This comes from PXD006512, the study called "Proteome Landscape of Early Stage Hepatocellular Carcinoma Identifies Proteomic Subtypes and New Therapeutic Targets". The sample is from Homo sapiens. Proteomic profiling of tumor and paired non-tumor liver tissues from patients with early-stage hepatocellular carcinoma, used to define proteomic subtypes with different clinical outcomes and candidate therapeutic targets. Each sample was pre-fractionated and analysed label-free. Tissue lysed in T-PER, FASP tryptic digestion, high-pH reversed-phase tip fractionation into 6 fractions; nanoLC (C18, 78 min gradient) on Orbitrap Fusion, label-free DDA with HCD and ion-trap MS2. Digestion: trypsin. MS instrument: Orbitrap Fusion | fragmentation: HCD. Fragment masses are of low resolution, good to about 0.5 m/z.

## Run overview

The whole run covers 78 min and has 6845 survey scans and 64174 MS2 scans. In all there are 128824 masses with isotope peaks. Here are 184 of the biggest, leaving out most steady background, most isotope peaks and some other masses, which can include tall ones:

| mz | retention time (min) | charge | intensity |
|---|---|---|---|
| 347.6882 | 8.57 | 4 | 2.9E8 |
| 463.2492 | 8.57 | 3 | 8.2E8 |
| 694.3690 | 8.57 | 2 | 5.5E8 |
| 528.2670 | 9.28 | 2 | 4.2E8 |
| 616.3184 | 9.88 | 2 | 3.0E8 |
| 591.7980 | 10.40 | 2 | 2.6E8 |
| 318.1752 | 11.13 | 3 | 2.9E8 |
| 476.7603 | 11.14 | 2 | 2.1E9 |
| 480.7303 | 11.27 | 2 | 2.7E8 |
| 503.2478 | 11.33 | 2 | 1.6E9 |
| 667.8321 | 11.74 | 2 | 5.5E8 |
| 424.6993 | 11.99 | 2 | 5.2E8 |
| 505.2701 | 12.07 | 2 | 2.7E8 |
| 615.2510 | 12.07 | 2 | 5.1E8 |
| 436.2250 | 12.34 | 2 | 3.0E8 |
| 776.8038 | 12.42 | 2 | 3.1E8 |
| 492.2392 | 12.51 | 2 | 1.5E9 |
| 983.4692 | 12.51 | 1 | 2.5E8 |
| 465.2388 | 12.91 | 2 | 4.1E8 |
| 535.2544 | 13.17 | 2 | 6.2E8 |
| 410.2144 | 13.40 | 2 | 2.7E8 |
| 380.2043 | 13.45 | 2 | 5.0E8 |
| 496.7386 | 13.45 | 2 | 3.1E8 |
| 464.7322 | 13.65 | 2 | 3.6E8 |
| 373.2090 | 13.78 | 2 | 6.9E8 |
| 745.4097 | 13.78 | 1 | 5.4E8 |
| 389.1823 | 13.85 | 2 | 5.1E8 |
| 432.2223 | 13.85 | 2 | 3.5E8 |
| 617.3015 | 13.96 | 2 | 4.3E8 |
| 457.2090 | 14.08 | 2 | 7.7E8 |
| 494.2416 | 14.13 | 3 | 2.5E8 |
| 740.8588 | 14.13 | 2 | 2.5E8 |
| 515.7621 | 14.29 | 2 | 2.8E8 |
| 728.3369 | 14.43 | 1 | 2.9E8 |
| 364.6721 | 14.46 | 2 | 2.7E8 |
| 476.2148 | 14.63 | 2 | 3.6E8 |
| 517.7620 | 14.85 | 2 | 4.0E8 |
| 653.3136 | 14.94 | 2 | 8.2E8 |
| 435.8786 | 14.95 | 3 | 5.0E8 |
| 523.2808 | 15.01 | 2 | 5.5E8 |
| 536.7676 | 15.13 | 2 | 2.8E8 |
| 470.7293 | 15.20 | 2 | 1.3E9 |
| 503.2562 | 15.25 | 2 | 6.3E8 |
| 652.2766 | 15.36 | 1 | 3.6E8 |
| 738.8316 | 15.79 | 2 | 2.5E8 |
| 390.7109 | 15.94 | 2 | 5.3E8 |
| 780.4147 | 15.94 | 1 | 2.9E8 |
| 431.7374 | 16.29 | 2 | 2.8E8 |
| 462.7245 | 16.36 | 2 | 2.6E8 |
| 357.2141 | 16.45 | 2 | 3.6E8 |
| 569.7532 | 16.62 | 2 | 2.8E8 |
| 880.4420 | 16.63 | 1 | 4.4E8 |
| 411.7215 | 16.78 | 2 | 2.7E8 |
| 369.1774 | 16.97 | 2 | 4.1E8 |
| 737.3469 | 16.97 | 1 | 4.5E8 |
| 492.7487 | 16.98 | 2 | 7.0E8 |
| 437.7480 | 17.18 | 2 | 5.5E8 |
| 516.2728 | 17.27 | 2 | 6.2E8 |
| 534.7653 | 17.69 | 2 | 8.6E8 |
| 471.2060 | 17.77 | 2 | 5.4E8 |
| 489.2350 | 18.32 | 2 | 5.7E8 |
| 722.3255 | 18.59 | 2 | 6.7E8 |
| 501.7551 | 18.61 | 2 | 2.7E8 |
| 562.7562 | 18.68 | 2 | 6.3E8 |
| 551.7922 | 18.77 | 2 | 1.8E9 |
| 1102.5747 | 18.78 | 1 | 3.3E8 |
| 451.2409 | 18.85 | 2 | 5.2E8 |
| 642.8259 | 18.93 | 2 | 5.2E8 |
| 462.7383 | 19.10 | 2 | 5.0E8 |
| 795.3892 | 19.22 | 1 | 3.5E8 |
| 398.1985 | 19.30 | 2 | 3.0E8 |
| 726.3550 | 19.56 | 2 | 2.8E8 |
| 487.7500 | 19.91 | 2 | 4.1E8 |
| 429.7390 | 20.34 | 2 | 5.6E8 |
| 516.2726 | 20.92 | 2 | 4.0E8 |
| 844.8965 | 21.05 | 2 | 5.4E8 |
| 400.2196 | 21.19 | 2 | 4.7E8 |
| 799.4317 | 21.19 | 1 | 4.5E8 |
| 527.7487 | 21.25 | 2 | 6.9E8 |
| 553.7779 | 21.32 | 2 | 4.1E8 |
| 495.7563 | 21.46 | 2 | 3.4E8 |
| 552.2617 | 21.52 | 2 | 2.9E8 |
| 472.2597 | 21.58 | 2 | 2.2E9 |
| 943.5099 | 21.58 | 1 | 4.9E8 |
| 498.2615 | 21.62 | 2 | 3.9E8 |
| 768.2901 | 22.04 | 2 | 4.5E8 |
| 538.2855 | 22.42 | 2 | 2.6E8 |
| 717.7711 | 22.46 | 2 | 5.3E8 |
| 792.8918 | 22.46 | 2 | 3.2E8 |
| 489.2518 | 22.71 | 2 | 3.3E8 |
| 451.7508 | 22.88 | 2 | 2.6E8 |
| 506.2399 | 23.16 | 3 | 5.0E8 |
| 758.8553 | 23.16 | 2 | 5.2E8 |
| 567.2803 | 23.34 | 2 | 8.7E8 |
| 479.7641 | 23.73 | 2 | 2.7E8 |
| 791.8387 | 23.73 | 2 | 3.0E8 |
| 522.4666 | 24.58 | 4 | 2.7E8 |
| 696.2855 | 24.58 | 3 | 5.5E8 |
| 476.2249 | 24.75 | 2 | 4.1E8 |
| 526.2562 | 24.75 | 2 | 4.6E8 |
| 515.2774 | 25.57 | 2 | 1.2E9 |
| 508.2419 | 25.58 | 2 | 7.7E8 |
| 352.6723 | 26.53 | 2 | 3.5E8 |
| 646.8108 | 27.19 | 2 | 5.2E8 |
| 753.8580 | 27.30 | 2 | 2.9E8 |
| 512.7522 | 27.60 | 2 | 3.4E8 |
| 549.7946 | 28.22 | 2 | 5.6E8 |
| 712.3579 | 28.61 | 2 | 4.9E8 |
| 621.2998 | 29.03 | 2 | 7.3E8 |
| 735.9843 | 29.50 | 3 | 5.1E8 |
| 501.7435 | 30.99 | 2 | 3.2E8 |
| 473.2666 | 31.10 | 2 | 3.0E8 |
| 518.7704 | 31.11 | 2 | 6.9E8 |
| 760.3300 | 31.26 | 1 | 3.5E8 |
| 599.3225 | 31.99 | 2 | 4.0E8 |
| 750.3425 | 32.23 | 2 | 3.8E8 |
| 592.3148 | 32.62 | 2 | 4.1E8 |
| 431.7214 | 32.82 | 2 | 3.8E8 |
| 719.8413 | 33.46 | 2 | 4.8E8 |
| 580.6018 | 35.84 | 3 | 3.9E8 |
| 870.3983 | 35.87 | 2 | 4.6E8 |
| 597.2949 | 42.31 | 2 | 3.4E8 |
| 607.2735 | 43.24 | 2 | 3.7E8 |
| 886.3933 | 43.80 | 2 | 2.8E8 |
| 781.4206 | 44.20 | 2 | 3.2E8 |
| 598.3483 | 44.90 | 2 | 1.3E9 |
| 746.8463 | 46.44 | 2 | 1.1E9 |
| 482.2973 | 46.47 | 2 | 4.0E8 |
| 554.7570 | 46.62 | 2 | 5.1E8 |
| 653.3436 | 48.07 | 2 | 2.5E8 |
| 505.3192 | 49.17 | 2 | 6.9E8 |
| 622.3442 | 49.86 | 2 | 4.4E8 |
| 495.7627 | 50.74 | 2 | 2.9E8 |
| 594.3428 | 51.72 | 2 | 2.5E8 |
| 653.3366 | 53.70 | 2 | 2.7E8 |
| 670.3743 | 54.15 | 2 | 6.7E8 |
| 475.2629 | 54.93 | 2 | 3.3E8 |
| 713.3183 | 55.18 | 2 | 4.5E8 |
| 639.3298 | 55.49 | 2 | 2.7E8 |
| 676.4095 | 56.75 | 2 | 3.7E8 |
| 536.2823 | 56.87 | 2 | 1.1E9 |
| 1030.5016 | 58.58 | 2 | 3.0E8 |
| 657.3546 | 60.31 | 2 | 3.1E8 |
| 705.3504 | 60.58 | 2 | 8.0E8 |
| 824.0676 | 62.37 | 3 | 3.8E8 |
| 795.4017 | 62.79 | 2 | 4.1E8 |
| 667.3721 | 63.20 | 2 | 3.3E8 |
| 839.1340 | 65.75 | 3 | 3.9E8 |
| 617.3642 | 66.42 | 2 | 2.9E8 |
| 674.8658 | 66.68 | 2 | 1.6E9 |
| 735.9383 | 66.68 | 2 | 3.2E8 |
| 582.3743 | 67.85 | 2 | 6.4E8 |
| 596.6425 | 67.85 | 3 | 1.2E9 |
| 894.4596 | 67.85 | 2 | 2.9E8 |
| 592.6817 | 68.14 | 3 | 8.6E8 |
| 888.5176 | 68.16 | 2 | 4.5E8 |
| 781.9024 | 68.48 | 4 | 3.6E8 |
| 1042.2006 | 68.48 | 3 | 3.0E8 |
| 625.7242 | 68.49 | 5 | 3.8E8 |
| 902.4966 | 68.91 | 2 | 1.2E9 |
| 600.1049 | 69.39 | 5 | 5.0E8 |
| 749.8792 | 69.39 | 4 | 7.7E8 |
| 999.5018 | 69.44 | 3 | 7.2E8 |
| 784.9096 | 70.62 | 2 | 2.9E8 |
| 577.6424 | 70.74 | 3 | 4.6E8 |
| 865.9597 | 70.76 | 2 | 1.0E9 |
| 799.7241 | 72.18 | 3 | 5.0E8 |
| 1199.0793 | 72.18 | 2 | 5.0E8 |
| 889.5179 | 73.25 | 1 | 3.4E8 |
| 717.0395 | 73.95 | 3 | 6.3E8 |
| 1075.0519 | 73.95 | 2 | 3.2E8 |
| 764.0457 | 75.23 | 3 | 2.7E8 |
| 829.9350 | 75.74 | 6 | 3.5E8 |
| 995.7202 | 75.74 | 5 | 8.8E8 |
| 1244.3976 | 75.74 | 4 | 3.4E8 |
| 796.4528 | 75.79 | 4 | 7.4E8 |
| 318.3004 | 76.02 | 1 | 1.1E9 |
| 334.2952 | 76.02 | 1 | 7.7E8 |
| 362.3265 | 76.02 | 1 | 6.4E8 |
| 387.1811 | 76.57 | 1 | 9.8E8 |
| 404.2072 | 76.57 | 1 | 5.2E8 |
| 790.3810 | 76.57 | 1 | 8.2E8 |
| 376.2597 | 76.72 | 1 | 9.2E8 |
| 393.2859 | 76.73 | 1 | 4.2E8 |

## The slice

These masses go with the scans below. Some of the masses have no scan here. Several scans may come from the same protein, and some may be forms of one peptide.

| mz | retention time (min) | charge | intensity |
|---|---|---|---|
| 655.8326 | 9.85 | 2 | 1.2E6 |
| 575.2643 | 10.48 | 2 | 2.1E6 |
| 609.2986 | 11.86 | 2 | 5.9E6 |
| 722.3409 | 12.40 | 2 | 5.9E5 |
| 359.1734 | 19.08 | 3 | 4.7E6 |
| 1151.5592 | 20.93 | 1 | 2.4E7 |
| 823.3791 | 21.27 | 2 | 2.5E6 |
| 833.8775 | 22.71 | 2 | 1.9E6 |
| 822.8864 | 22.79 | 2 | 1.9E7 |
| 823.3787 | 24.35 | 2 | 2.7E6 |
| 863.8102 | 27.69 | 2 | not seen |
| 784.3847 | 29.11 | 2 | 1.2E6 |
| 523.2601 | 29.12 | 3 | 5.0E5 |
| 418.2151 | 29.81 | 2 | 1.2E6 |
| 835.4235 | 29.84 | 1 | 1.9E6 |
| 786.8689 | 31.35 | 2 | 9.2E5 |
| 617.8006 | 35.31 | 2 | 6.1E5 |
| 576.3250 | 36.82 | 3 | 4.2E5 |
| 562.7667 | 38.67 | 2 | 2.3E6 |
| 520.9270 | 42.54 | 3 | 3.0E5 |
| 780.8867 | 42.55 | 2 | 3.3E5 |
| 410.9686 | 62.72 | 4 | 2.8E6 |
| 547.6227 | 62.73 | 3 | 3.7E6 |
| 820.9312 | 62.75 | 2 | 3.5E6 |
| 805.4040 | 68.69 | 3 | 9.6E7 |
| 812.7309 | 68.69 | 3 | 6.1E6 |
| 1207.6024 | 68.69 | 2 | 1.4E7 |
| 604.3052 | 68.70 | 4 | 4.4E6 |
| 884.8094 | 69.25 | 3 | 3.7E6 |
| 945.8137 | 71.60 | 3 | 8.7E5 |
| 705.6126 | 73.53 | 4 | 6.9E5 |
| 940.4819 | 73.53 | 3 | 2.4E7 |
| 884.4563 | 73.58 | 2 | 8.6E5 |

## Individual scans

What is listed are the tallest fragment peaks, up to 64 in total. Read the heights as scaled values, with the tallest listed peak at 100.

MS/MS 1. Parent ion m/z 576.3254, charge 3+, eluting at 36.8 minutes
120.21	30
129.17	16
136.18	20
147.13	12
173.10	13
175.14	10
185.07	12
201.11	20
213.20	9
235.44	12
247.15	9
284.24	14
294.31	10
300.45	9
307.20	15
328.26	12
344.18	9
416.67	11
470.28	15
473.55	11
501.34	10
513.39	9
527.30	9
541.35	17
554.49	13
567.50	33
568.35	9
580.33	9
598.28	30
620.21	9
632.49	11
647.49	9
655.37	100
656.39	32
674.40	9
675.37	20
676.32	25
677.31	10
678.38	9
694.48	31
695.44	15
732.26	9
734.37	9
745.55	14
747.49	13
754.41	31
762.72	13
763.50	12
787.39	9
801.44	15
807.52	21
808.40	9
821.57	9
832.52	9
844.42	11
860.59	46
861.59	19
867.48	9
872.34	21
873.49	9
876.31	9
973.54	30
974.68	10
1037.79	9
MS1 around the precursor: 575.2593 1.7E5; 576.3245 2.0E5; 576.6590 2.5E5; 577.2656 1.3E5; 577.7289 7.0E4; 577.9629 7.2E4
Interpretation: LVEK[+57.0215]YGLLVGGAASHR
Posterior probability: 70%
Other contenders: nothing close
Peaks accounted for: 175.14 is y1, 470.28 is y4, 541.35 is y5, 598.28 is y6, 655.37 is y7, 754.41 is y8, 867.48 is y9, 807.52 is y15(2+), 213.20 is b2, 527.30 is b4, 747.49 is b6, 860.59 is b7, 973.54 is b8, 580.33 is y6-18, 832.52 is a7, 136.18 is Y immonium, 656.39 is y7 isotope, 861.59 is b7 isotope, 974.68 is b8 isotope

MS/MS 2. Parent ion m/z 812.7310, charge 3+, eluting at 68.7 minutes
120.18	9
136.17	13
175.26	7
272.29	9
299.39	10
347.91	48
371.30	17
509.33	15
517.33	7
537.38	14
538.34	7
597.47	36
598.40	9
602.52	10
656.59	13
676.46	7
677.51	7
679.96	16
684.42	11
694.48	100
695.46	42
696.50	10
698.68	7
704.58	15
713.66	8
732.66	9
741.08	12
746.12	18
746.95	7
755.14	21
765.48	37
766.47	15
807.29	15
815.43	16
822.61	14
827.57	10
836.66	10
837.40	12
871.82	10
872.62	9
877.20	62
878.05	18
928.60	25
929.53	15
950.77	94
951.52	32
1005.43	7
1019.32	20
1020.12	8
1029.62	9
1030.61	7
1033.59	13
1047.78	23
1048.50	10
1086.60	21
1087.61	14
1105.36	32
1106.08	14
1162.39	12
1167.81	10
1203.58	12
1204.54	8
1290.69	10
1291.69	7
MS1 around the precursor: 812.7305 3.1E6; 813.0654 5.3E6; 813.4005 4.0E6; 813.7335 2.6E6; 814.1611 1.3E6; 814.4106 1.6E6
Interpretation: unknown

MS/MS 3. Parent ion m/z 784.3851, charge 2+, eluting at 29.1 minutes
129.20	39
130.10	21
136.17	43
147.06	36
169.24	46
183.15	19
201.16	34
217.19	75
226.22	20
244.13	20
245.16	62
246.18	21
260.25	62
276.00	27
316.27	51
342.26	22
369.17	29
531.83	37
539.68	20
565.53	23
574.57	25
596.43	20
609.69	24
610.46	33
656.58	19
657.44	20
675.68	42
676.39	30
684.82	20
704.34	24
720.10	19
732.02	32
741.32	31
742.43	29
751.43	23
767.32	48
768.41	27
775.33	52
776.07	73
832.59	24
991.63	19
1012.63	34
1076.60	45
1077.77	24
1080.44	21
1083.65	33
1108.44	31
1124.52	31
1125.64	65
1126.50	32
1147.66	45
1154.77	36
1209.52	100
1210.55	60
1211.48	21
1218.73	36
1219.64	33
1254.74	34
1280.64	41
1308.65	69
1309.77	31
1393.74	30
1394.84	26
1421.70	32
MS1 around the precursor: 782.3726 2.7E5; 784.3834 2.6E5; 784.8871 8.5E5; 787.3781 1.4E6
Interpretation: EALENANTNTEVLK with a sodium ion in place of a proton (+21.982 Da); the site is not settled
Posterior probability: 90%
Other contenders: nothing close
Peaks accounted for: 147.06 is y1, 260.25 is y2, 1125.64 is y10, 1254.74 is y11, 720.10 is y13(2+), 201.16 is b2, 742.43 is b7, 1209.52 is b11, 1308.65 is b12, 1421.70 is b13, 129.20 is y1-18, 342.26 is y3-17, 183.15 is b2-18, 775.33 is parent-18(2+), 1126.50 is y10 isotope, 1210.55 is b11 isotope, 1309.77 is b12 isotope

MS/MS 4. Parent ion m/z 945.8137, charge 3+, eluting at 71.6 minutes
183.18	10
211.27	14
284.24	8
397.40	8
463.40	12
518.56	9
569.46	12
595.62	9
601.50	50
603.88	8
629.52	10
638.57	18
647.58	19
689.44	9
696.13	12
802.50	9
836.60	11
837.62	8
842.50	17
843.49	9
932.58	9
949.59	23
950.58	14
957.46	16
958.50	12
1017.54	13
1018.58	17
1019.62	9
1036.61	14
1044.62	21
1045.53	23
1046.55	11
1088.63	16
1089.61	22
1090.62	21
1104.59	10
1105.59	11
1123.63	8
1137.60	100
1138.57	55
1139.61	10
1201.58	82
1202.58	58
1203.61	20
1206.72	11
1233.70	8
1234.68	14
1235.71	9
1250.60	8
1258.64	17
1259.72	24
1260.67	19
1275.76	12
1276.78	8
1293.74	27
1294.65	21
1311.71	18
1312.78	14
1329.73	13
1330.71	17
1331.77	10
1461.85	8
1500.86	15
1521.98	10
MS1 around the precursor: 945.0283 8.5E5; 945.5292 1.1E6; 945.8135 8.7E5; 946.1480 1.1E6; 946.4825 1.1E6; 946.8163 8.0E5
Interpretation: VILHPEFLSSTSPLLPM[+15.9949]DYEEFVR
Posterior probability: 99%
Other contenders: nothing close
Peaks accounted for: 211.27 is y3(2+), 842.50 is y6, 957.46 is y7, 1104.59 is y8, 1201.58 is y9, 601.50 is y9(2+), 463.40 is b4, 689.44 is b6, 836.60 is b7, 949.59 is b8, 1036.61 is b9, 1123.63 is b10, 1311.71 is b12, 1521.98 is b14, 1018.58 is b9-18, 1105.59 is b10-18, 1206.72 is b11-18, 1293.74 is b12-18, 647.58 is b12-18(2+), 696.13 is b13-18(2+), 843.49 is y6 isotope, 950.58 is b8 isotope, 1019.62 is b9-18 isotope, 1202.58 is y9 isotope, 1294.65 is b12-18 isotope, 1312.78 is b12 isotope

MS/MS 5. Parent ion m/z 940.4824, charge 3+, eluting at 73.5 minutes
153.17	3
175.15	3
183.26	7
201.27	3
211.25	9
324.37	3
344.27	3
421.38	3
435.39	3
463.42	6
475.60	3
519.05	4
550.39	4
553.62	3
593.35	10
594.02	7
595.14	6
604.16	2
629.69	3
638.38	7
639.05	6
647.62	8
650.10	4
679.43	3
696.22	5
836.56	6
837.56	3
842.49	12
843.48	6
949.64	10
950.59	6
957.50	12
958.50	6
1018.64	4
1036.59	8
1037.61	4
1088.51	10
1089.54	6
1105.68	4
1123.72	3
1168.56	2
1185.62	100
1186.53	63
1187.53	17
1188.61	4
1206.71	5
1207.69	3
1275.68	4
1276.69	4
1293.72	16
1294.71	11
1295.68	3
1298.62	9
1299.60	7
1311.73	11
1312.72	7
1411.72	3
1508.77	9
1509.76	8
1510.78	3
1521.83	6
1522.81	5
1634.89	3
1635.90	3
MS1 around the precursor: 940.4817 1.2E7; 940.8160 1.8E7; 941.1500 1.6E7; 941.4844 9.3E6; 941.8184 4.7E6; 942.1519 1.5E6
Compared with scan 4, the neutral mass is about 15.99 Da lighter. Recurring here: scan 4's b8, b9, b10, b12, b14, y3(2+), y6 and y7. Shifted by that mass, divided by the ion's charge: that scan's y8 to 1088.51, y9 to 1185.62, y9(2+) to 593.35.
Interpretation: VILHPEFLSSTSPLLPMDYEEFVR
Posterior probability: 99%
Other contenders: nothing close
Peaks accounted for: 175.15 is y1, 421.38 is y3, 211.25 is y3(2+), 550.39 is y4, 679.43 is y5, 842.49 is y6, 957.50 is y7, 1088.51 is y8, 1185.62 is y9, 593.35 is y9(2+), 1298.62 is y10, 1411.72 is y11, 1508.77 is y12, 463.42 is b4, 836.56 is b7, 949.64 is b8, 1036.59 is b9, 1123.72 is b10, 1311.73 is b12, 1521.83 is b14, 1634.89 is b15, 1168.56 is y9-17, 1018.64 is b9-18, 1105.68 is b10-18, 1206.71 is b11-18, 1293.72 is b12-18, 647.62 is b12-18(2+), 435.39 is a4, 837.56 is b7 isotope, 843.48 is y6 isotope, 950.59 is b8 isotope, 958.50 is y7 isotope, 1037.61 is b9 isotope, 1089.54 is y8 isotope, 1186.53 is y9 isotope, 1207.69 is b11-18 isotope, 1294.71 is b12-18 isotope, 1299.60 is y10 isotope, 1312.72 is b12 isotope, 1509.76 is y12 isotope, 1522.81 is b14 isotope, 1635.90 is b15 isotope

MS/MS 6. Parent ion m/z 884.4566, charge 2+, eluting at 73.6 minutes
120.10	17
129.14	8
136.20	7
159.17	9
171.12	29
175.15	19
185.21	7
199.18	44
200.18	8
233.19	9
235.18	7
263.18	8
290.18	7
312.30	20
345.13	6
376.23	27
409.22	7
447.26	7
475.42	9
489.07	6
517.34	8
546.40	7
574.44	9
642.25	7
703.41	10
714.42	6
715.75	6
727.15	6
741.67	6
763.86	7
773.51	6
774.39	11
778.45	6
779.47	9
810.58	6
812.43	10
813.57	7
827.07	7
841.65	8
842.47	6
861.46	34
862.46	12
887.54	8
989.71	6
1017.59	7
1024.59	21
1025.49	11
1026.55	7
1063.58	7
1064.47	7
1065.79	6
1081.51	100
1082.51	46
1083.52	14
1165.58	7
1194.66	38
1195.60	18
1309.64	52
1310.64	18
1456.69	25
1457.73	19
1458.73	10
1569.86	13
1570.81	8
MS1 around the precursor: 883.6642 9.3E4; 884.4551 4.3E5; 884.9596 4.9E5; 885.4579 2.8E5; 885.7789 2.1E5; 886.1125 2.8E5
Interpretation: VVLFDIGYSAWNLDR
Posterior probability: 99%
Other contenders: nothing close
Peaks accounted for: 175.15 is y1, 290.18 is y2, 517.34 is y4, 703.41 is y5, 774.39 is y6, 861.46 is y7, 1024.59 is y8, 1081.51 is y9, 1194.66 is y10, 1309.64 is y11, 1456.69 is y12, 1569.86 is y13, 199.18 is b2, 312.30 is b3, 574.44 is b5, 1065.79 is b10, 1063.58 is y9-18, 1064.47 is y9-17, 171.12 is a2, 546.40 is a5, 120.10 is F immonium, 136.20 is Y immonium, 159.17 is W immonium, 862.46 is y7 isotope, 1025.49 is y8 isotope, 1082.51 is y9 isotope, 1195.60 is y10 isotope, 1310.64 is y11 isotope, 1457.73 is y12 isotope, 1570.81 is y13 isotope

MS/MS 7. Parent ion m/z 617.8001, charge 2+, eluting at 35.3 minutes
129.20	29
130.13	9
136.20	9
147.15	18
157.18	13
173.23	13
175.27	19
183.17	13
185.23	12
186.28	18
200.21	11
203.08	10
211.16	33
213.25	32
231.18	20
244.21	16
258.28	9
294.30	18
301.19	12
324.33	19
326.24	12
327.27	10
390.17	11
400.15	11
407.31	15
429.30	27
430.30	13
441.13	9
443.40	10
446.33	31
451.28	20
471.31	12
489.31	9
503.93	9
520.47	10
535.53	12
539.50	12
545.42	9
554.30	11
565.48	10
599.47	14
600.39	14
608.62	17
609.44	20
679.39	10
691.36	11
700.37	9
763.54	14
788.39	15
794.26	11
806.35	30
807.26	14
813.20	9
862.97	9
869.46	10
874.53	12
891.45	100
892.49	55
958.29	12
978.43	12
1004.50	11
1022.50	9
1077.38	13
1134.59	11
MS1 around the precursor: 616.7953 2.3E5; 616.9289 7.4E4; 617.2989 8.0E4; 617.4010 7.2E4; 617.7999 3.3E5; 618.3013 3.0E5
Interpretation: ETIPDIDPNAK with a sodium ion in place of a proton (+21.982 Da); the site is not settled
Posterior probability: 90%
Other contenders: nothing close
Peaks accounted for: 147.15 is y1, 429.30 is y4, 679.39 is y6, 794.26 is y7, 891.45 is y8, 446.33 is y8(2+), 1004.50 is y9, 231.18 is b2, 441.13 is b4, 806.35 is b7, 129.20 is y1-18, 200.21 is y2-18, 213.25 is b2-18, 326.24 is b3-18, 788.39 is b7-18, 203.08 is a2, 807.26 is b7 isotope, 892.49 is y8 isotope

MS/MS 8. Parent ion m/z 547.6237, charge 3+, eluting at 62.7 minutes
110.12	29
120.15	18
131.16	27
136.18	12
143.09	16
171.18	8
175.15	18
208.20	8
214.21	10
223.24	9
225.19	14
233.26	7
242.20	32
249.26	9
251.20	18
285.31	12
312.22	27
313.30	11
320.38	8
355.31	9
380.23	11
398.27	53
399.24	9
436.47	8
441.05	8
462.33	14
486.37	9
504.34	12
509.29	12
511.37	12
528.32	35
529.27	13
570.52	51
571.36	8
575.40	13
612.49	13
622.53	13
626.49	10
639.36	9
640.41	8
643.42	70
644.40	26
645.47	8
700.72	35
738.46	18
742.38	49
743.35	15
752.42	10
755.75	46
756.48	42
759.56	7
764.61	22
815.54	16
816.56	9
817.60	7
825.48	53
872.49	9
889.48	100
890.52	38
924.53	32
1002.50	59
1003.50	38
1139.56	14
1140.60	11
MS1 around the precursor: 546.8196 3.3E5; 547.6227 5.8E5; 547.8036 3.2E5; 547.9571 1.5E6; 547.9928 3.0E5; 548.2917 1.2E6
Interpretation: LQLFHLFVDSEHR
Posterior probability: 99%
Other contenders: nothing close
Peaks accounted for: 175.15 is y1, 312.22 is y2, 528.32 is y4, 643.42 is y5, 742.38 is y6, 889.48 is y7, 1002.50 is y8, 1139.56 is y9, 570.52 is y9(2+), 700.72 is y11(2+), 764.61 is y12(2+), 242.20 is b2, 355.31 is b3, 639.36 is b5, 320.38 is b5(2+), 752.42 is b6, 225.19 is b2-17, 214.21 is a2, 110.12 is H immonium, 120.15 is F immonium, 529.27 is y4 isotope, 644.40 is y5 isotope, 743.35 is y6 isotope, 890.52 is y7 isotope, 1003.50 is y8 isotope, 1140.60 is y9 isotope

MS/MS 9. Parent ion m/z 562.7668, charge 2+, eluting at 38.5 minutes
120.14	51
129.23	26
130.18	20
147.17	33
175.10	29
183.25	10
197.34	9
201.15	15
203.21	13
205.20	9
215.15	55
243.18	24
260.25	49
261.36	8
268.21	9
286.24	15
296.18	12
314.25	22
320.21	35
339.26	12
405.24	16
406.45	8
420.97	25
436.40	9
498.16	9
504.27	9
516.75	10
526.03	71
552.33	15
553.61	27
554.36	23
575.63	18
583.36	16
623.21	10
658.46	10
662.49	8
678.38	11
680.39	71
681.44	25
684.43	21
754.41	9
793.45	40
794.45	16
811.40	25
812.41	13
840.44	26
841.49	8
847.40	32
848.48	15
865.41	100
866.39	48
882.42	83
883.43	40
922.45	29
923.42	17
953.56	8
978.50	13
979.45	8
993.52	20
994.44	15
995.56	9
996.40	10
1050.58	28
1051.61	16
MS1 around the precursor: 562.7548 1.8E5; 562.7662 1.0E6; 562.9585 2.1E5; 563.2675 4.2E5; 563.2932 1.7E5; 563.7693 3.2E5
Interpretation: ELAMPGEDLK plus a sodium ion in place of a proton (+21.982 Da), site not determined
Posterior probability: 90%
Other contenders: nothing close
Peaks accounted for: 147.17 is y1, 260.25 is y2, 583.36 is y5, 680.39 is y6, 811.40 is y7, 882.42 is y8, 995.56 is y9, 243.18 is b2, 314.25 is b3, 865.41 is b8, 978.50 is b9, 129.23 is y1-18, 296.18 is b3-18, 847.40 is b8-18, 215.15 is a2, 286.24 is a3, 681.44 is y6 isotope, 812.41 is y7 isotope, 848.48 is b8-18 isotope, 866.39 is b8 isotope, 883.43 is y8 isotope, 979.45 is b9 isotope

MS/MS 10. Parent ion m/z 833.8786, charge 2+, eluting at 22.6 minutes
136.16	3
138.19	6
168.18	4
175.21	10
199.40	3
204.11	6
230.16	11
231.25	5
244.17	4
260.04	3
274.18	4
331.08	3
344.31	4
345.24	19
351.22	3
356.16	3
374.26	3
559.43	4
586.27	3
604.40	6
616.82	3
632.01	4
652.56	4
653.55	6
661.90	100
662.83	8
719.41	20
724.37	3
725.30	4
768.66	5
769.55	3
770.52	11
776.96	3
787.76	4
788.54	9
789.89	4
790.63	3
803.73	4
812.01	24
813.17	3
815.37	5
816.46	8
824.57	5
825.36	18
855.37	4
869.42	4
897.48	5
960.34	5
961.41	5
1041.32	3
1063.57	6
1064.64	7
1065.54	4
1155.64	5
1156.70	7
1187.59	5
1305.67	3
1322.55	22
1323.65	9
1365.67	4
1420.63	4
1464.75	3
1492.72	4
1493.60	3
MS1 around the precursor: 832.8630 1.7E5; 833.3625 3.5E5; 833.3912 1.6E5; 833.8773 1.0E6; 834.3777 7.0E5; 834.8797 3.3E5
Interpretation: TQVEQC[+57.0215]EPVNDAVR with a sodium ion in place of a proton (+21.982 Da); the site is not settled
Posterior probability: 90%
Other contenders: nothing close
Peaks accounted for: 175.21 is y1, 274.18 is y2, 345.24 is y3, 770.52 is y7, 1187.59 is y10, 719.41 is y12(2+), 230.16 is b2, 897.48 is b7, 1322.55 is b11, 1492.72 is b13, 1420.63 is y12-17, 1305.67 is b11-17, 869.42 is a7, 1365.67 is a12, 1464.75 is a13, 1323.65 is b11 isotope, 1493.60 is b13 isotope

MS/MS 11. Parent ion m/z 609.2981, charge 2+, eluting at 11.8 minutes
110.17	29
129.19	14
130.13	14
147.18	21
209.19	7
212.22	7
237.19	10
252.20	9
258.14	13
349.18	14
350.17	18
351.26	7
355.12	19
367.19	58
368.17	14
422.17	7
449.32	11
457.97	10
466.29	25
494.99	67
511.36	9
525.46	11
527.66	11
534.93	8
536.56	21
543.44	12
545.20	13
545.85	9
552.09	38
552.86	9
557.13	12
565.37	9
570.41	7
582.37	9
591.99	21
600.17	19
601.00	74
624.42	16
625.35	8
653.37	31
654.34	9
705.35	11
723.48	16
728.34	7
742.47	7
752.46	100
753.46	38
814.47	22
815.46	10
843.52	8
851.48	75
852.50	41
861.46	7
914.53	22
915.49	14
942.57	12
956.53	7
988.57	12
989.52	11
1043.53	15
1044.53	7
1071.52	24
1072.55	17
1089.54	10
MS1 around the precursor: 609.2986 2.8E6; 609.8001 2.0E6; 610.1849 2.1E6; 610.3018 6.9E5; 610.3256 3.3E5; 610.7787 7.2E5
Interpretation: unassigned

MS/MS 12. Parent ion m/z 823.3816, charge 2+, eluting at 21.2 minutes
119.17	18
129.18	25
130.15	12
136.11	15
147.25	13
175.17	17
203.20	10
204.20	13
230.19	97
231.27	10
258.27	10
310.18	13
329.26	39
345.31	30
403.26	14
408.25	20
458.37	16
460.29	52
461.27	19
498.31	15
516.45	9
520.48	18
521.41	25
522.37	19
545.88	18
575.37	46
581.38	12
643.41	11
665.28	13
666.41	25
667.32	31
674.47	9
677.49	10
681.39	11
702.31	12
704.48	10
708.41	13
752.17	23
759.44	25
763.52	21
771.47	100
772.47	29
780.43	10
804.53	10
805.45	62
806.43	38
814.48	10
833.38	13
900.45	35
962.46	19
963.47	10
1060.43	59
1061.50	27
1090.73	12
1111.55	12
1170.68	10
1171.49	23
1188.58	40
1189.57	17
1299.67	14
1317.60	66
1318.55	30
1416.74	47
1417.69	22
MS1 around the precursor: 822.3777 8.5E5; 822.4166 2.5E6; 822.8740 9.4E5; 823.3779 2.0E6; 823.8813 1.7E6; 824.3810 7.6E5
Relative to scan 10, the neutral mass is about 20.99 Da lighter. The peaks in common include that scan's b2, y1 and y3.
Interpretation: TQVEQC[+57.0215]EPVN[+0.9840]DAVR
Posterior probability: 98%
Other contenders: nothing close
Peaks accounted for: 175.17 is y1, 345.31 is y3, 460.29 is y4, 575.37 is y5, 674.47 is y6, 771.47 is y7, 900.45 is y8, 1060.43 is y9, 1188.58 is y10, 1317.60 is y11, 1416.74 is y12, 230.19 is b2, 329.26 is b3, 458.37 is b4, 1299.67 is y11-18, 814.48 is parent-18(2+), 461.27 is y4 isotope, 772.47 is y7 isotope, 1061.50 is y9 isotope, 1189.57 is y10 isotope, 1318.55 is y11 isotope, 1417.69 is y12 isotope

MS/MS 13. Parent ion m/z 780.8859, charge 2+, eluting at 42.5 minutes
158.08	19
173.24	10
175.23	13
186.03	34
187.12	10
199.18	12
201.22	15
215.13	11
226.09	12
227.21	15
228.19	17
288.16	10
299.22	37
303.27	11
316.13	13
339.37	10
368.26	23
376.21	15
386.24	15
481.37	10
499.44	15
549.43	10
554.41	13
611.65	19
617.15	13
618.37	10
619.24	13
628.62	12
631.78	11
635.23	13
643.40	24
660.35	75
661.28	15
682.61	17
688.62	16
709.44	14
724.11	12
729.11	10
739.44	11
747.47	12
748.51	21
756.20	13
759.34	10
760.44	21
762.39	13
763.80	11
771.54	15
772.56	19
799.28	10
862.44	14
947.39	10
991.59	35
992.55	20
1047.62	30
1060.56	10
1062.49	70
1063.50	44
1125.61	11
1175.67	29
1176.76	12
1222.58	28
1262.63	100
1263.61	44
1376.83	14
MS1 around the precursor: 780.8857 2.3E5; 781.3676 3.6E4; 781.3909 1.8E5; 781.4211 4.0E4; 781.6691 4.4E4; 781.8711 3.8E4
Interpretation: NAISIAEDEEWKR
Posterior probability: 99%
Other contenders: nothing close
Peaks accounted for: 175.23 is y1, 303.27 is y2, 618.37 is y4, 747.47 is y5, 862.44 is y6, 991.59 is y7, 1062.49 is y8, 1175.67 is y9, 1262.63 is y10, 631.78 is y10(2+), 688.62 is y11(2+), 724.11 is y12(2+), 186.03 is b2, 299.22 is b3, 386.24 is b4, 499.44 is b5, 368.26 is b4-18, 481.37 is b5-18, 158.08 is a2 or y1-17, 992.55 is y7 isotope, 1063.50 is y8 isotope, 1176.76 is y9 isotope, 1263.61 is y10 isotope

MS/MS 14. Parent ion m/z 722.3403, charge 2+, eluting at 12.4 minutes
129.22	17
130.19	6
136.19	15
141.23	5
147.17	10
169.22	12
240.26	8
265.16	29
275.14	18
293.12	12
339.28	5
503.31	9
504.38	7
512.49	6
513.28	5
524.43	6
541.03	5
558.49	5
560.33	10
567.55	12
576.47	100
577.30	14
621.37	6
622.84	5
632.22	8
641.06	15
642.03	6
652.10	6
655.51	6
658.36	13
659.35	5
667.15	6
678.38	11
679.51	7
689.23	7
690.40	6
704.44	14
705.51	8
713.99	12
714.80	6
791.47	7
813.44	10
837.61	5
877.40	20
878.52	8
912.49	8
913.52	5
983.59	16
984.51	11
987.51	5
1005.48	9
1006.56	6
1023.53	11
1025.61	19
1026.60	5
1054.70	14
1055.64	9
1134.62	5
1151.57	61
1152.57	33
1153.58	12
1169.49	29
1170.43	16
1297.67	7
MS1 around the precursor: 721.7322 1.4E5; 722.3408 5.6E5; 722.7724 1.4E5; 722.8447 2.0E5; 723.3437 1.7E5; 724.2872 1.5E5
Interpretation: YEPAAVSEQGDKK with a sodium ion in place of a proton (+21.982 Da) (unlocalised)
Posterior probability: 90%
Other contenders: nothing close
Peaks accounted for: 147.17 is y1, 813.44 is y7, 912.49 is y8, 983.59 is y9, 1151.57 is y11, 576.47 is y11(2+), 641.06 is y12(2+), 293.12 is b2, 1169.49 is b11, 1297.67 is b12, 1134.62 is y11-17, 265.16 is a2, 275.14 is y2 or b2-18, 1054.70 is y10 or b10, 913.52 is y8 isotope, 984.51 is y9 isotope, 1152.57 is y11 isotope, 1170.43 is b11 isotope

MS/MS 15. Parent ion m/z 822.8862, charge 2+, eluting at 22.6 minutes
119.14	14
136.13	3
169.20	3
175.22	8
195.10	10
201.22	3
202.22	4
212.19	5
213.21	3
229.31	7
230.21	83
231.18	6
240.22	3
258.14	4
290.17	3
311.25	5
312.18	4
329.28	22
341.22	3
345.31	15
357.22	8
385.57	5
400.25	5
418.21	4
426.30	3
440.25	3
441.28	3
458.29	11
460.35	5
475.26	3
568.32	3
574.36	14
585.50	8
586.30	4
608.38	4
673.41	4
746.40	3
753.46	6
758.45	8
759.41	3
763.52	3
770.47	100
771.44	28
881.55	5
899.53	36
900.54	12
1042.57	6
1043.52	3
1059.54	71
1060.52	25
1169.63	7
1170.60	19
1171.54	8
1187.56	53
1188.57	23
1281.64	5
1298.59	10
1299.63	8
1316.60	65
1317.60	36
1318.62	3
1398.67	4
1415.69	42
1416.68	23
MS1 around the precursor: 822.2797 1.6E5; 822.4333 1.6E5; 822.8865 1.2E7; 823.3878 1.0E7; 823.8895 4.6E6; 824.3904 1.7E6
Against scan 12, this peptide measures about 0.99 Da lighter. Recurring here: that scan's b2, b3, b4, y1, y3 and y4.
Interpretation: TQVEQC[+57.0215]EPVNDAVR
Posterior probability: 99%
Other contenders: nothing close
Peaks accounted for: 175.22 is y1, 345.31 is y3, 460.35 is y4, 574.36 is y5, 673.41 is y6, 770.47 is y7, 899.53 is y8, 1059.54 is y9, 1187.56 is y10, 1316.60 is y11, 1415.69 is y12, 230.21 is b2, 329.28 is b3, 458.29 is b4, 586.30 is b5, 746.40 is b6, 753.46 is y7-17, 881.55 is y8-18, 1042.57 is y9-17, 1169.63 is y10-18, 1170.60 is y10-17, 585.50 is y10-18(2+), 1298.59 is y11-18, 1398.67 is y12-17, 212.19 is b2-18, 311.25 is b3-18, 440.25 is b4-18, 568.32 is b5-18, 202.22 is a2, 771.44 is y7 isotope, 900.54 is y8 isotope, 1060.52 is y9 isotope, 1171.54 is y10-17 isotope, 1188.57 is y10 isotope, 1317.60 is y11 isotope, 1416.68 is y12 isotope

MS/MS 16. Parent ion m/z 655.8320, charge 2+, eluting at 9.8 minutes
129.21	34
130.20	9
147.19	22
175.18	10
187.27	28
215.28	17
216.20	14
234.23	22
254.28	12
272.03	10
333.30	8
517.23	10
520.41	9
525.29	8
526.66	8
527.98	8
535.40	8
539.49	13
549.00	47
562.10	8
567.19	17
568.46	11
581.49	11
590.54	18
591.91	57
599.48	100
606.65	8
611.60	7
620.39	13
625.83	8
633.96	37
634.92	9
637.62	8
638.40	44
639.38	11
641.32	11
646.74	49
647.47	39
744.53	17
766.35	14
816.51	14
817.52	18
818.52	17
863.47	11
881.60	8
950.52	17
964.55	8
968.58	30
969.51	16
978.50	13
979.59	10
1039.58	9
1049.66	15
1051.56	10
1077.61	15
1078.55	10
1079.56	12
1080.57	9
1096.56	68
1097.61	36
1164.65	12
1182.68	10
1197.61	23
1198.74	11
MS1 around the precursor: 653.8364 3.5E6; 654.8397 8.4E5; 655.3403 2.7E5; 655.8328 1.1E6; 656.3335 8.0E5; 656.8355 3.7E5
Interpretation: LTGASDKPGEVSK with a sodium ion in place of a proton (+21.982 Da) (unlocalised)
Posterior probability: 90%
Other contenders: nothing close
Peaks accounted for: 147.19 is y1, 234.23 is y2, 333.30 is y3, 638.40 is y6, 766.35 is y7, 881.60 is y8, 968.58 is y9, 1039.58 is y10, 520.41 is y10(2+), 1096.56 is y11, 549.00 is y11(2+), 1197.61 is y12, 599.48 is y12(2+), 215.28 is b2, 978.50 is b10, 1077.61 is b11, 539.49 is b11(2+), 1164.65 is b12, 129.21 is y1-18, 620.39 is y6-18, 863.47 is y8-18, 1079.56 is y11-17, 254.28 is b3-18, 187.27 is a2, 950.52 is y9-18 or a10, 646.74 is parent-18(2+), 639.38 is y6 isotope, 969.51 is y9 isotope, 979.59 is b10 isotope, 1080.57 is y11-17 isotope, 1097.61 is y11 isotope, 1198.74 is y12 isotope

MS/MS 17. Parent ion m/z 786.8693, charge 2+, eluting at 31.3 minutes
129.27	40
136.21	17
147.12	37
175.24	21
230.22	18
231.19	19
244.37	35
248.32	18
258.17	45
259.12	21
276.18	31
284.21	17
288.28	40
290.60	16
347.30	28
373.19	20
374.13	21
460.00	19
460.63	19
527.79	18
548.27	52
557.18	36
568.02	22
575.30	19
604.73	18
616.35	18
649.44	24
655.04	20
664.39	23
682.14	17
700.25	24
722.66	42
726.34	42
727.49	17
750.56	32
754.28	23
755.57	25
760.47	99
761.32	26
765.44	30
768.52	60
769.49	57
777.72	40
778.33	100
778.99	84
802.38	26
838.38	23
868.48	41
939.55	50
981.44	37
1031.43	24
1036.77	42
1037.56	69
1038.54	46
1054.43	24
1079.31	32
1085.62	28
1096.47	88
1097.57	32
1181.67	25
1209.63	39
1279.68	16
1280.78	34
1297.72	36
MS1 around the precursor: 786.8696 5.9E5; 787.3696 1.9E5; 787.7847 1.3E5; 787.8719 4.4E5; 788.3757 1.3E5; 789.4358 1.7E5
Interpretation: QFDQDHNLDLAEK
Posterior probability: 99%
Other contenders: nothing close
Peaks accounted for: 147.12 is y1, 347.30 is y3, 575.30 is y5, 802.38 is y7, 939.55 is y8, 1054.43 is y9, 527.79 is y9(2+), 1297.72 is y11, 129.27 is y1-18, 373.19 is b3-18, 374.13 is b3-17, 616.35 is b5-18, 754.28 is b6-17, 248.32 is a2, 276.18 is y2 or b2, 649.44 is y11(2+) or b11(2+), 1279.68 is b11-18 or y11-18, 778.33 is parent-18(2+)

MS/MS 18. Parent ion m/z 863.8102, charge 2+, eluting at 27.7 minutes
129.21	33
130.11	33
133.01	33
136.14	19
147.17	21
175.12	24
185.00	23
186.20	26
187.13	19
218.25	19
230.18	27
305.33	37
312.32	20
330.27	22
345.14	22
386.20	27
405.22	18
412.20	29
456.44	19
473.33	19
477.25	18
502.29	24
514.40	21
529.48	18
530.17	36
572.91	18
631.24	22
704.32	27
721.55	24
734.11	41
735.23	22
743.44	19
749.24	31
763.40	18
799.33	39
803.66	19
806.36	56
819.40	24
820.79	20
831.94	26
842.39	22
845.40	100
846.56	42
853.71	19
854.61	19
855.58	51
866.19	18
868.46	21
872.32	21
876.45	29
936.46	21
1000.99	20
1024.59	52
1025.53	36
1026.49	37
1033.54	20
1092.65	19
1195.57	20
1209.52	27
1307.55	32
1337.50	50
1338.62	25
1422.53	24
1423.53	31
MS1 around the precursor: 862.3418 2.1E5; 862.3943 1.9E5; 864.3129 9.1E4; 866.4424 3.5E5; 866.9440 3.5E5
Interpretation: DNC[+57.0215]PC[+57.0215]SDC[+57.0215]YLDSAK plus a sodium ion in place of a proton (+21.982 Da), site not determined
Posterior probability: 90%
Other contenders: nothing close
Peaks accounted for: 147.17 is y1, 218.25 is y2, 305.33 is y3, 1337.50 is y11, 749.24 is y12(2+), 806.36 is y13(2+), 230.18 is b2, 734.11 is b6, 1307.55 is b10, 1422.53 is b11, 129.21 is y1-18, 136.14 is Y immonium, 735.23 is b6 isotope, 1338.62 is y11 isotope

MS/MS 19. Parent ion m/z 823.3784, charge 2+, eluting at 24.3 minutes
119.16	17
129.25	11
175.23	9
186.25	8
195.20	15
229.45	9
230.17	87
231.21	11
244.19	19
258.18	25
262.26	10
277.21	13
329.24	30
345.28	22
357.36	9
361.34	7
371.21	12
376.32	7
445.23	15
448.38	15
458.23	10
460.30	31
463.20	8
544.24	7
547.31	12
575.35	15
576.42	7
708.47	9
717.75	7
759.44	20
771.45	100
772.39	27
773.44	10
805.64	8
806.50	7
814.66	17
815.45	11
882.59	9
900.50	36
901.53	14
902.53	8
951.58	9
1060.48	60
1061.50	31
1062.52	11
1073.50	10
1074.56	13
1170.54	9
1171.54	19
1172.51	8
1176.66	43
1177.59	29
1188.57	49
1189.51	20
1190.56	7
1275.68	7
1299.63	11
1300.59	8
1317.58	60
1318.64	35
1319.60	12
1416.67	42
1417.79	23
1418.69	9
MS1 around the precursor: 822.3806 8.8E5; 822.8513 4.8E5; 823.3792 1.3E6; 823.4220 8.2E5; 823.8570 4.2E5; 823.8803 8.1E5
The same precursor as scan 12, but 3 min later. Shared peaks include scan 12's y4, y5, y7, y8, y9, y10, y11 and y12.
Interpretation: TQVEQC[+57.0215]EPVN[+0.9840]DAVR
Posterior probability: 99%
Other contenders: nothing close
Peaks accounted for: 175.23 is y1, 345.28 is y3, 460.30 is y4, 575.35 is y5, 771.45 is y7, 900.50 is y8, 1060.48 is y9, 1188.57 is y10, 1317.58 is y11, 1416.67 is y12, 230.17 is b2, 329.24 is b3, 458.23 is b4, 1170.54 is y10-18, 1171.54 is y10-17, 1299.63 is y11-18, 814.66 is parent-18(2+), 576.42 is y5 isotope, 772.39 is y7 isotope, 901.53 is y8 isotope, 1061.50 is y9 isotope, 1172.51 is y10-17 isotope, 1189.51 is y10 isotope, 1318.64 is y11 isotope, 1417.79 is y12 isotope

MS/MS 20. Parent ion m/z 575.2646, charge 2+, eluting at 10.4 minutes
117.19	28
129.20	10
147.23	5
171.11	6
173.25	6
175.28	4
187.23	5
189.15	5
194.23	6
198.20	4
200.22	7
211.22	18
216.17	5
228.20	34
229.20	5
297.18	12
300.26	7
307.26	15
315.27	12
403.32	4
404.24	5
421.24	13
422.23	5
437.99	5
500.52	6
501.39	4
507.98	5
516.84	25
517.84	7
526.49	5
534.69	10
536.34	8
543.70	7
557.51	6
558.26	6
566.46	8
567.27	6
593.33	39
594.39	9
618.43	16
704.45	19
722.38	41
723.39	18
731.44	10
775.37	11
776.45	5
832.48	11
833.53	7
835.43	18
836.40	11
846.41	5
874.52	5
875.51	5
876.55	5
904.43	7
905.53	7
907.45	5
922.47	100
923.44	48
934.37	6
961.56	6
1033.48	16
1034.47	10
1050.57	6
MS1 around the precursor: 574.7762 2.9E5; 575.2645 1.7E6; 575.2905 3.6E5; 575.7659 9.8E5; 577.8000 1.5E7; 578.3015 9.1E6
Interpretation: VQSIEGDNC[+57.0215]K
Posterior probability: 99%
Other contenders: nothing close
Peaks accounted for: 147.23 is y1, 307.26 is y2, 421.24 is y3, 536.34 is y4, 593.33 is y5, 722.38 is y6, 835.43 is y7, 922.47 is y8, 1050.57 is y9, 228.20 is b2, 315.27 is b3, 557.51 is b5, 129.20 is y1-18, 403.32 is y3-18, 404.24 is y3-17, 904.43 is y8-18, 905.53 is y8-17, 1033.48 is y9-17, 516.84 is y9-18(2+), 211.22 is b2-17, 200.22 is a2, 297.18 is b3-18 or y5(2+), 566.46 is parent-18(2+), 422.23 is y3 isotope, 594.39 is y5 isotope, 723.39 is y6 isotope, 836.40 is y7 isotope, 923.44 is y8 isotope, 1034.47 is y9-17 isotope

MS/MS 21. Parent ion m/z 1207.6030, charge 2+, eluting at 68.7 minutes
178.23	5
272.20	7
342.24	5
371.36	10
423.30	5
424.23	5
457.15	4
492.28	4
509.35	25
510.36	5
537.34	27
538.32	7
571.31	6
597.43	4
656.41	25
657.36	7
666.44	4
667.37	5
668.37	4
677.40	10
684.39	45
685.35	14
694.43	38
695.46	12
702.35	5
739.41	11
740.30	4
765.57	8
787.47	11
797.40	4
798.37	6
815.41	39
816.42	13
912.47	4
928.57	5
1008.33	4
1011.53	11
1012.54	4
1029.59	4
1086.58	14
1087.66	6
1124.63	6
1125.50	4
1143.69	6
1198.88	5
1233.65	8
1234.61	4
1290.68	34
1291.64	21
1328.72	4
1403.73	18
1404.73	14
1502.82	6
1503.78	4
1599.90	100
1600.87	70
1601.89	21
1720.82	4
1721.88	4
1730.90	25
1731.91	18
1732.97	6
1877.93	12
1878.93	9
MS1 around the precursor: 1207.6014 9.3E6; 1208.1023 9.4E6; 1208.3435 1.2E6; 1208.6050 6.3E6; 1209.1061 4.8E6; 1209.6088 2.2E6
Interpretation: LNDGHFMPVLGFGTYAPPEVPR
Posterior probability: 99%
Other contenders: nothing close
Peaks accounted for: 272.20 is y2, 371.36 is y3, 597.43 is y5, 694.43 is y6, 765.57 is y7, 928.57 is y8, 1029.59 is y9, 1086.58 is y10, 1233.65 is y11, 1290.68 is y12, 1403.73 is y13, 702.35 is y13(2+), 1502.82 is y14, 1599.90 is y15, 1730.90 is y16, 1877.93 is y17, 1008.33 is y18(2+), 537.34 is b5, 684.39 is b6, 815.41 is b7, 912.47 is b8, 1011.53 is b9, 1124.63 is b10, 1328.72 is b12, 1720.82 is b16, 677.40 is y6-17, 666.44 is b6-18, 667.37 is b6-17, 797.40 is b7-18, 798.37 is b7-17, 509.35 is a5, 656.41 is a6, 787.47 is a7, 1198.88 is parent-18(2+), 538.32 is b5 isotope, 685.35 is b6 isotope, 695.46 is y6 isotope, 816.42 is b7 isotope, 1087.66 is y10 isotope, 1125.50 is b10 isotope, 1234.61 is y11 isotope, 1291.64 is y12 isotope, 1404.73 is y13 isotope, 1503.78 is y14 isotope, 1600.87 is y15 isotope, 1721.88 is b16 isotope, 1731.91 is y16 isotope, 1878.93 is y17 isotope

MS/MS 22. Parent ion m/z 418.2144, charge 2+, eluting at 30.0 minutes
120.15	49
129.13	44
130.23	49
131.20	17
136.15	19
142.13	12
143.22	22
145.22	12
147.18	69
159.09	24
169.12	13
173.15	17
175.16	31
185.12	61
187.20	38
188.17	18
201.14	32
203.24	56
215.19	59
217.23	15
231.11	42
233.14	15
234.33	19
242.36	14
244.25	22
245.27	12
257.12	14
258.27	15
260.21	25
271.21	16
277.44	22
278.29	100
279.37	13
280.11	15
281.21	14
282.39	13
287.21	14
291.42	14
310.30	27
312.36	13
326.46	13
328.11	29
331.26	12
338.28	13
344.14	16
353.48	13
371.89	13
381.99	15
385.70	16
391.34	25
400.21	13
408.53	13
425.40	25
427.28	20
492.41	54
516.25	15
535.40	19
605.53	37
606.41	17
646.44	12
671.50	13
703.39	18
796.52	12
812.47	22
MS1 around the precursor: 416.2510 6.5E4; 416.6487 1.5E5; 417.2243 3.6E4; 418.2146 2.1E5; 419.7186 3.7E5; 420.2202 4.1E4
Interpretation: DDLTIMK
Posterior probability: 99%
Other contenders: nothing close
Peaks accounted for: 147.18 is y1, 278.29 is y2, 391.34 is y3, 492.41 is y4, 605.53 is y5, 231.11 is b2, 344.14 is b3, 129.13 is y1-18, 260.21 is y2-18, 427.28 is b4-18, 671.50 is b6-18, 203.24 is a2, 606.41 is y5 isotope

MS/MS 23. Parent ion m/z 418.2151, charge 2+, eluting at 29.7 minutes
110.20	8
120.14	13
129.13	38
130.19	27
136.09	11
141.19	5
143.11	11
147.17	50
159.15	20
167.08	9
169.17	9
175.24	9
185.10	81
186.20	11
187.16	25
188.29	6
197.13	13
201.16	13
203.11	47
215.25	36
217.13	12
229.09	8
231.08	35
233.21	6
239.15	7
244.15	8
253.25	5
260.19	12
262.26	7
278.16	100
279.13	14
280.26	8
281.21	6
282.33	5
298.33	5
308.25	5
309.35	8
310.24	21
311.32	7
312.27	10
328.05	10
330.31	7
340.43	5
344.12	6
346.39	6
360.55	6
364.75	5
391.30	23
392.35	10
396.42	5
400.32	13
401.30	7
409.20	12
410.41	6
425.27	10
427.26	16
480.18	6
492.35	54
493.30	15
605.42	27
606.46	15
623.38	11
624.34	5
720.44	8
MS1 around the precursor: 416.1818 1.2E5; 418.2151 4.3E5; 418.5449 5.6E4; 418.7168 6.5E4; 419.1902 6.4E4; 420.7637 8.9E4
Same precursor as scan 22 and at about the same time. Shared peaks include that scan's b2, b3, y1, y2, y3, y4 and y5.
Interpretation: DDLTIMK
Posterior probability: 99%
Other contenders: nothing close
Peaks accounted for: 147.17 is y1, 278.16 is y2, 391.30 is y3, 492.35 is y4, 605.42 is y5, 720.44 is y6, 231.08 is b2, 344.12 is b3, 129.13 is y1-18, 260.19 is y2-18, 427.26 is b4-18, 203.11 is a2, 409.20 is parent-18(2+), 493.30 is y4 isotope

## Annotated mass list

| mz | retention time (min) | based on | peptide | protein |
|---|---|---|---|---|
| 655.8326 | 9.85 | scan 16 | LTGASDKPGEVSK + a sodium ion in place of a proton (+21.982 Da) (site open) | BBOX1 |
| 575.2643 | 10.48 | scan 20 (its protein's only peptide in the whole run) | VQSIEGDNC[+57.0215]K | FAM185A (rests on one peptide) |
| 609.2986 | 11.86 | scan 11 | unknown | - |
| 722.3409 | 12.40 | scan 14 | YEPAAVSEQGDKK with a sodium ion in place of a proton (+21.982 Da); the site is not settled | ATP1A1 |
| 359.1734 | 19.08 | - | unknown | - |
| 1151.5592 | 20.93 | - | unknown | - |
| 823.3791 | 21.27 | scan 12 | TQVEQC[+57.0215]EPVN[+0.9840]DAVR | GYS2 |
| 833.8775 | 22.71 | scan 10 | TQVEQC[+57.0215]EPVNDAVR and a sodium ion in place of a proton (+21.982 Da), position not fixed by the fragments | GYS2 |
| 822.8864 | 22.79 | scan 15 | TQVEQC[+57.0215]EPVNDAVR | GYS2 |
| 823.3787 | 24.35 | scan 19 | TQVEQC[+57.0215]EPVN[+0.9840]DAVR | GYS2 |
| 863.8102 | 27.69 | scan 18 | DNC[+57.0215]PC[+57.0215]SDC[+57.0215]YLDSAK and a sodium ion in place of a proton (+21.982 Da), position not fixed by the fragments | BBOX1 |
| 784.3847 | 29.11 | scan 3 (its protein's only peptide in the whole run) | EALENANTNTEVLK with a sodium ion in place of a proton (+21.982 Da) (unlocalised) | CHMP4B (rests on one peptide) |
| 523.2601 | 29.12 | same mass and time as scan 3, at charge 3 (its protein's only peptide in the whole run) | EALENANTNTEVLK + a sodium ion in place of a proton (+21.982 Da) (site open) | CHMP4B (rests on one peptide) |
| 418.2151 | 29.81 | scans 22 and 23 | DDLTIMK | GYS2 |
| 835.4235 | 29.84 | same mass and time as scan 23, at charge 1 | DDLTIMK | GYS2 |
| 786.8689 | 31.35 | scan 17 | QFDQDHNLDLAEK | ARHGAP35 |
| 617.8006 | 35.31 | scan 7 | ETIPDIDPNAK, carrying a sodium ion in place of a proton (+21.982 Da) at an undetermined site | COPA |
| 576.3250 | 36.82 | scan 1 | LVEK[+57.0215]YGLLVGGAASHR (uncertain) | QPRT, if the peptide is right |
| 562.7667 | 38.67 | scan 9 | ELAMPGEDLK plus a sodium ion in place of a proton (+21.982 Da), site not determined | TUFM |
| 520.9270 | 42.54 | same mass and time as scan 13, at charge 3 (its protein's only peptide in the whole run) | NAISIAEDEEWKR | CYP3A7 (rests on one peptide) |
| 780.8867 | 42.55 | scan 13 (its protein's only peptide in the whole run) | NAISIAEDEEWKR | CYP3A7 (rests on one peptide) |
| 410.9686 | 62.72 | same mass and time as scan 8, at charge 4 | LQLFHLFVDSEHR | NAT8 |
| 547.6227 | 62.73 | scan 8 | LQLFHLFVDSEHR | NAT8 |
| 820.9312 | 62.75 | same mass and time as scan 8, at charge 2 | LQLFHLFVDSEHR | NAT8 |
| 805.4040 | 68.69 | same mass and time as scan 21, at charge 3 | LNDGHFMPVLGFGTYAPPEVPR | AKR1C3 (or a close relative) |
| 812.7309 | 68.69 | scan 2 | unknown | - |
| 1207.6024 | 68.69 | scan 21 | LNDGHFMPVLGFGTYAPPEVPR | AKR1C3 (or a close relative) |
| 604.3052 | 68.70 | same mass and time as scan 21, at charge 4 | LNDGHFMPVLGFGTYAPPEVPR | AKR1C3 (or a close relative) |
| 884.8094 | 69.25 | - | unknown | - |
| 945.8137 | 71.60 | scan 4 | VILHPEFLSSTSPLLPM[+15.9949]DYEEFVR | GYS2 |
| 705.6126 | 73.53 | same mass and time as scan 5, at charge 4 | VILHPEFLSSTSPLLPMDYEEFVR | GYS2 |
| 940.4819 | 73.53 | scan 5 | VILHPEFLSSTSPLLPMDYEEFVR | GYS2 |
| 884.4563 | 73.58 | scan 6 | VVLFDIGYSAWNLDR | GYS2 |

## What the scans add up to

- Scans 4, 5, 6, 10, 12, 15, 19, 22 and 23: 4 peptides of Glycogen [starch] synthase, liver (GYS2, P54840). These scans cover residues 76-89, 115-129, 423-429 and 475-498 of its 703 residues.
- Scans 16 and 18: 2 peptides of Gamma-butyrobetaine dioxygenase (BBOX1, O75936). These scans cover residues 36-49 and 152-164 of its 387 residues.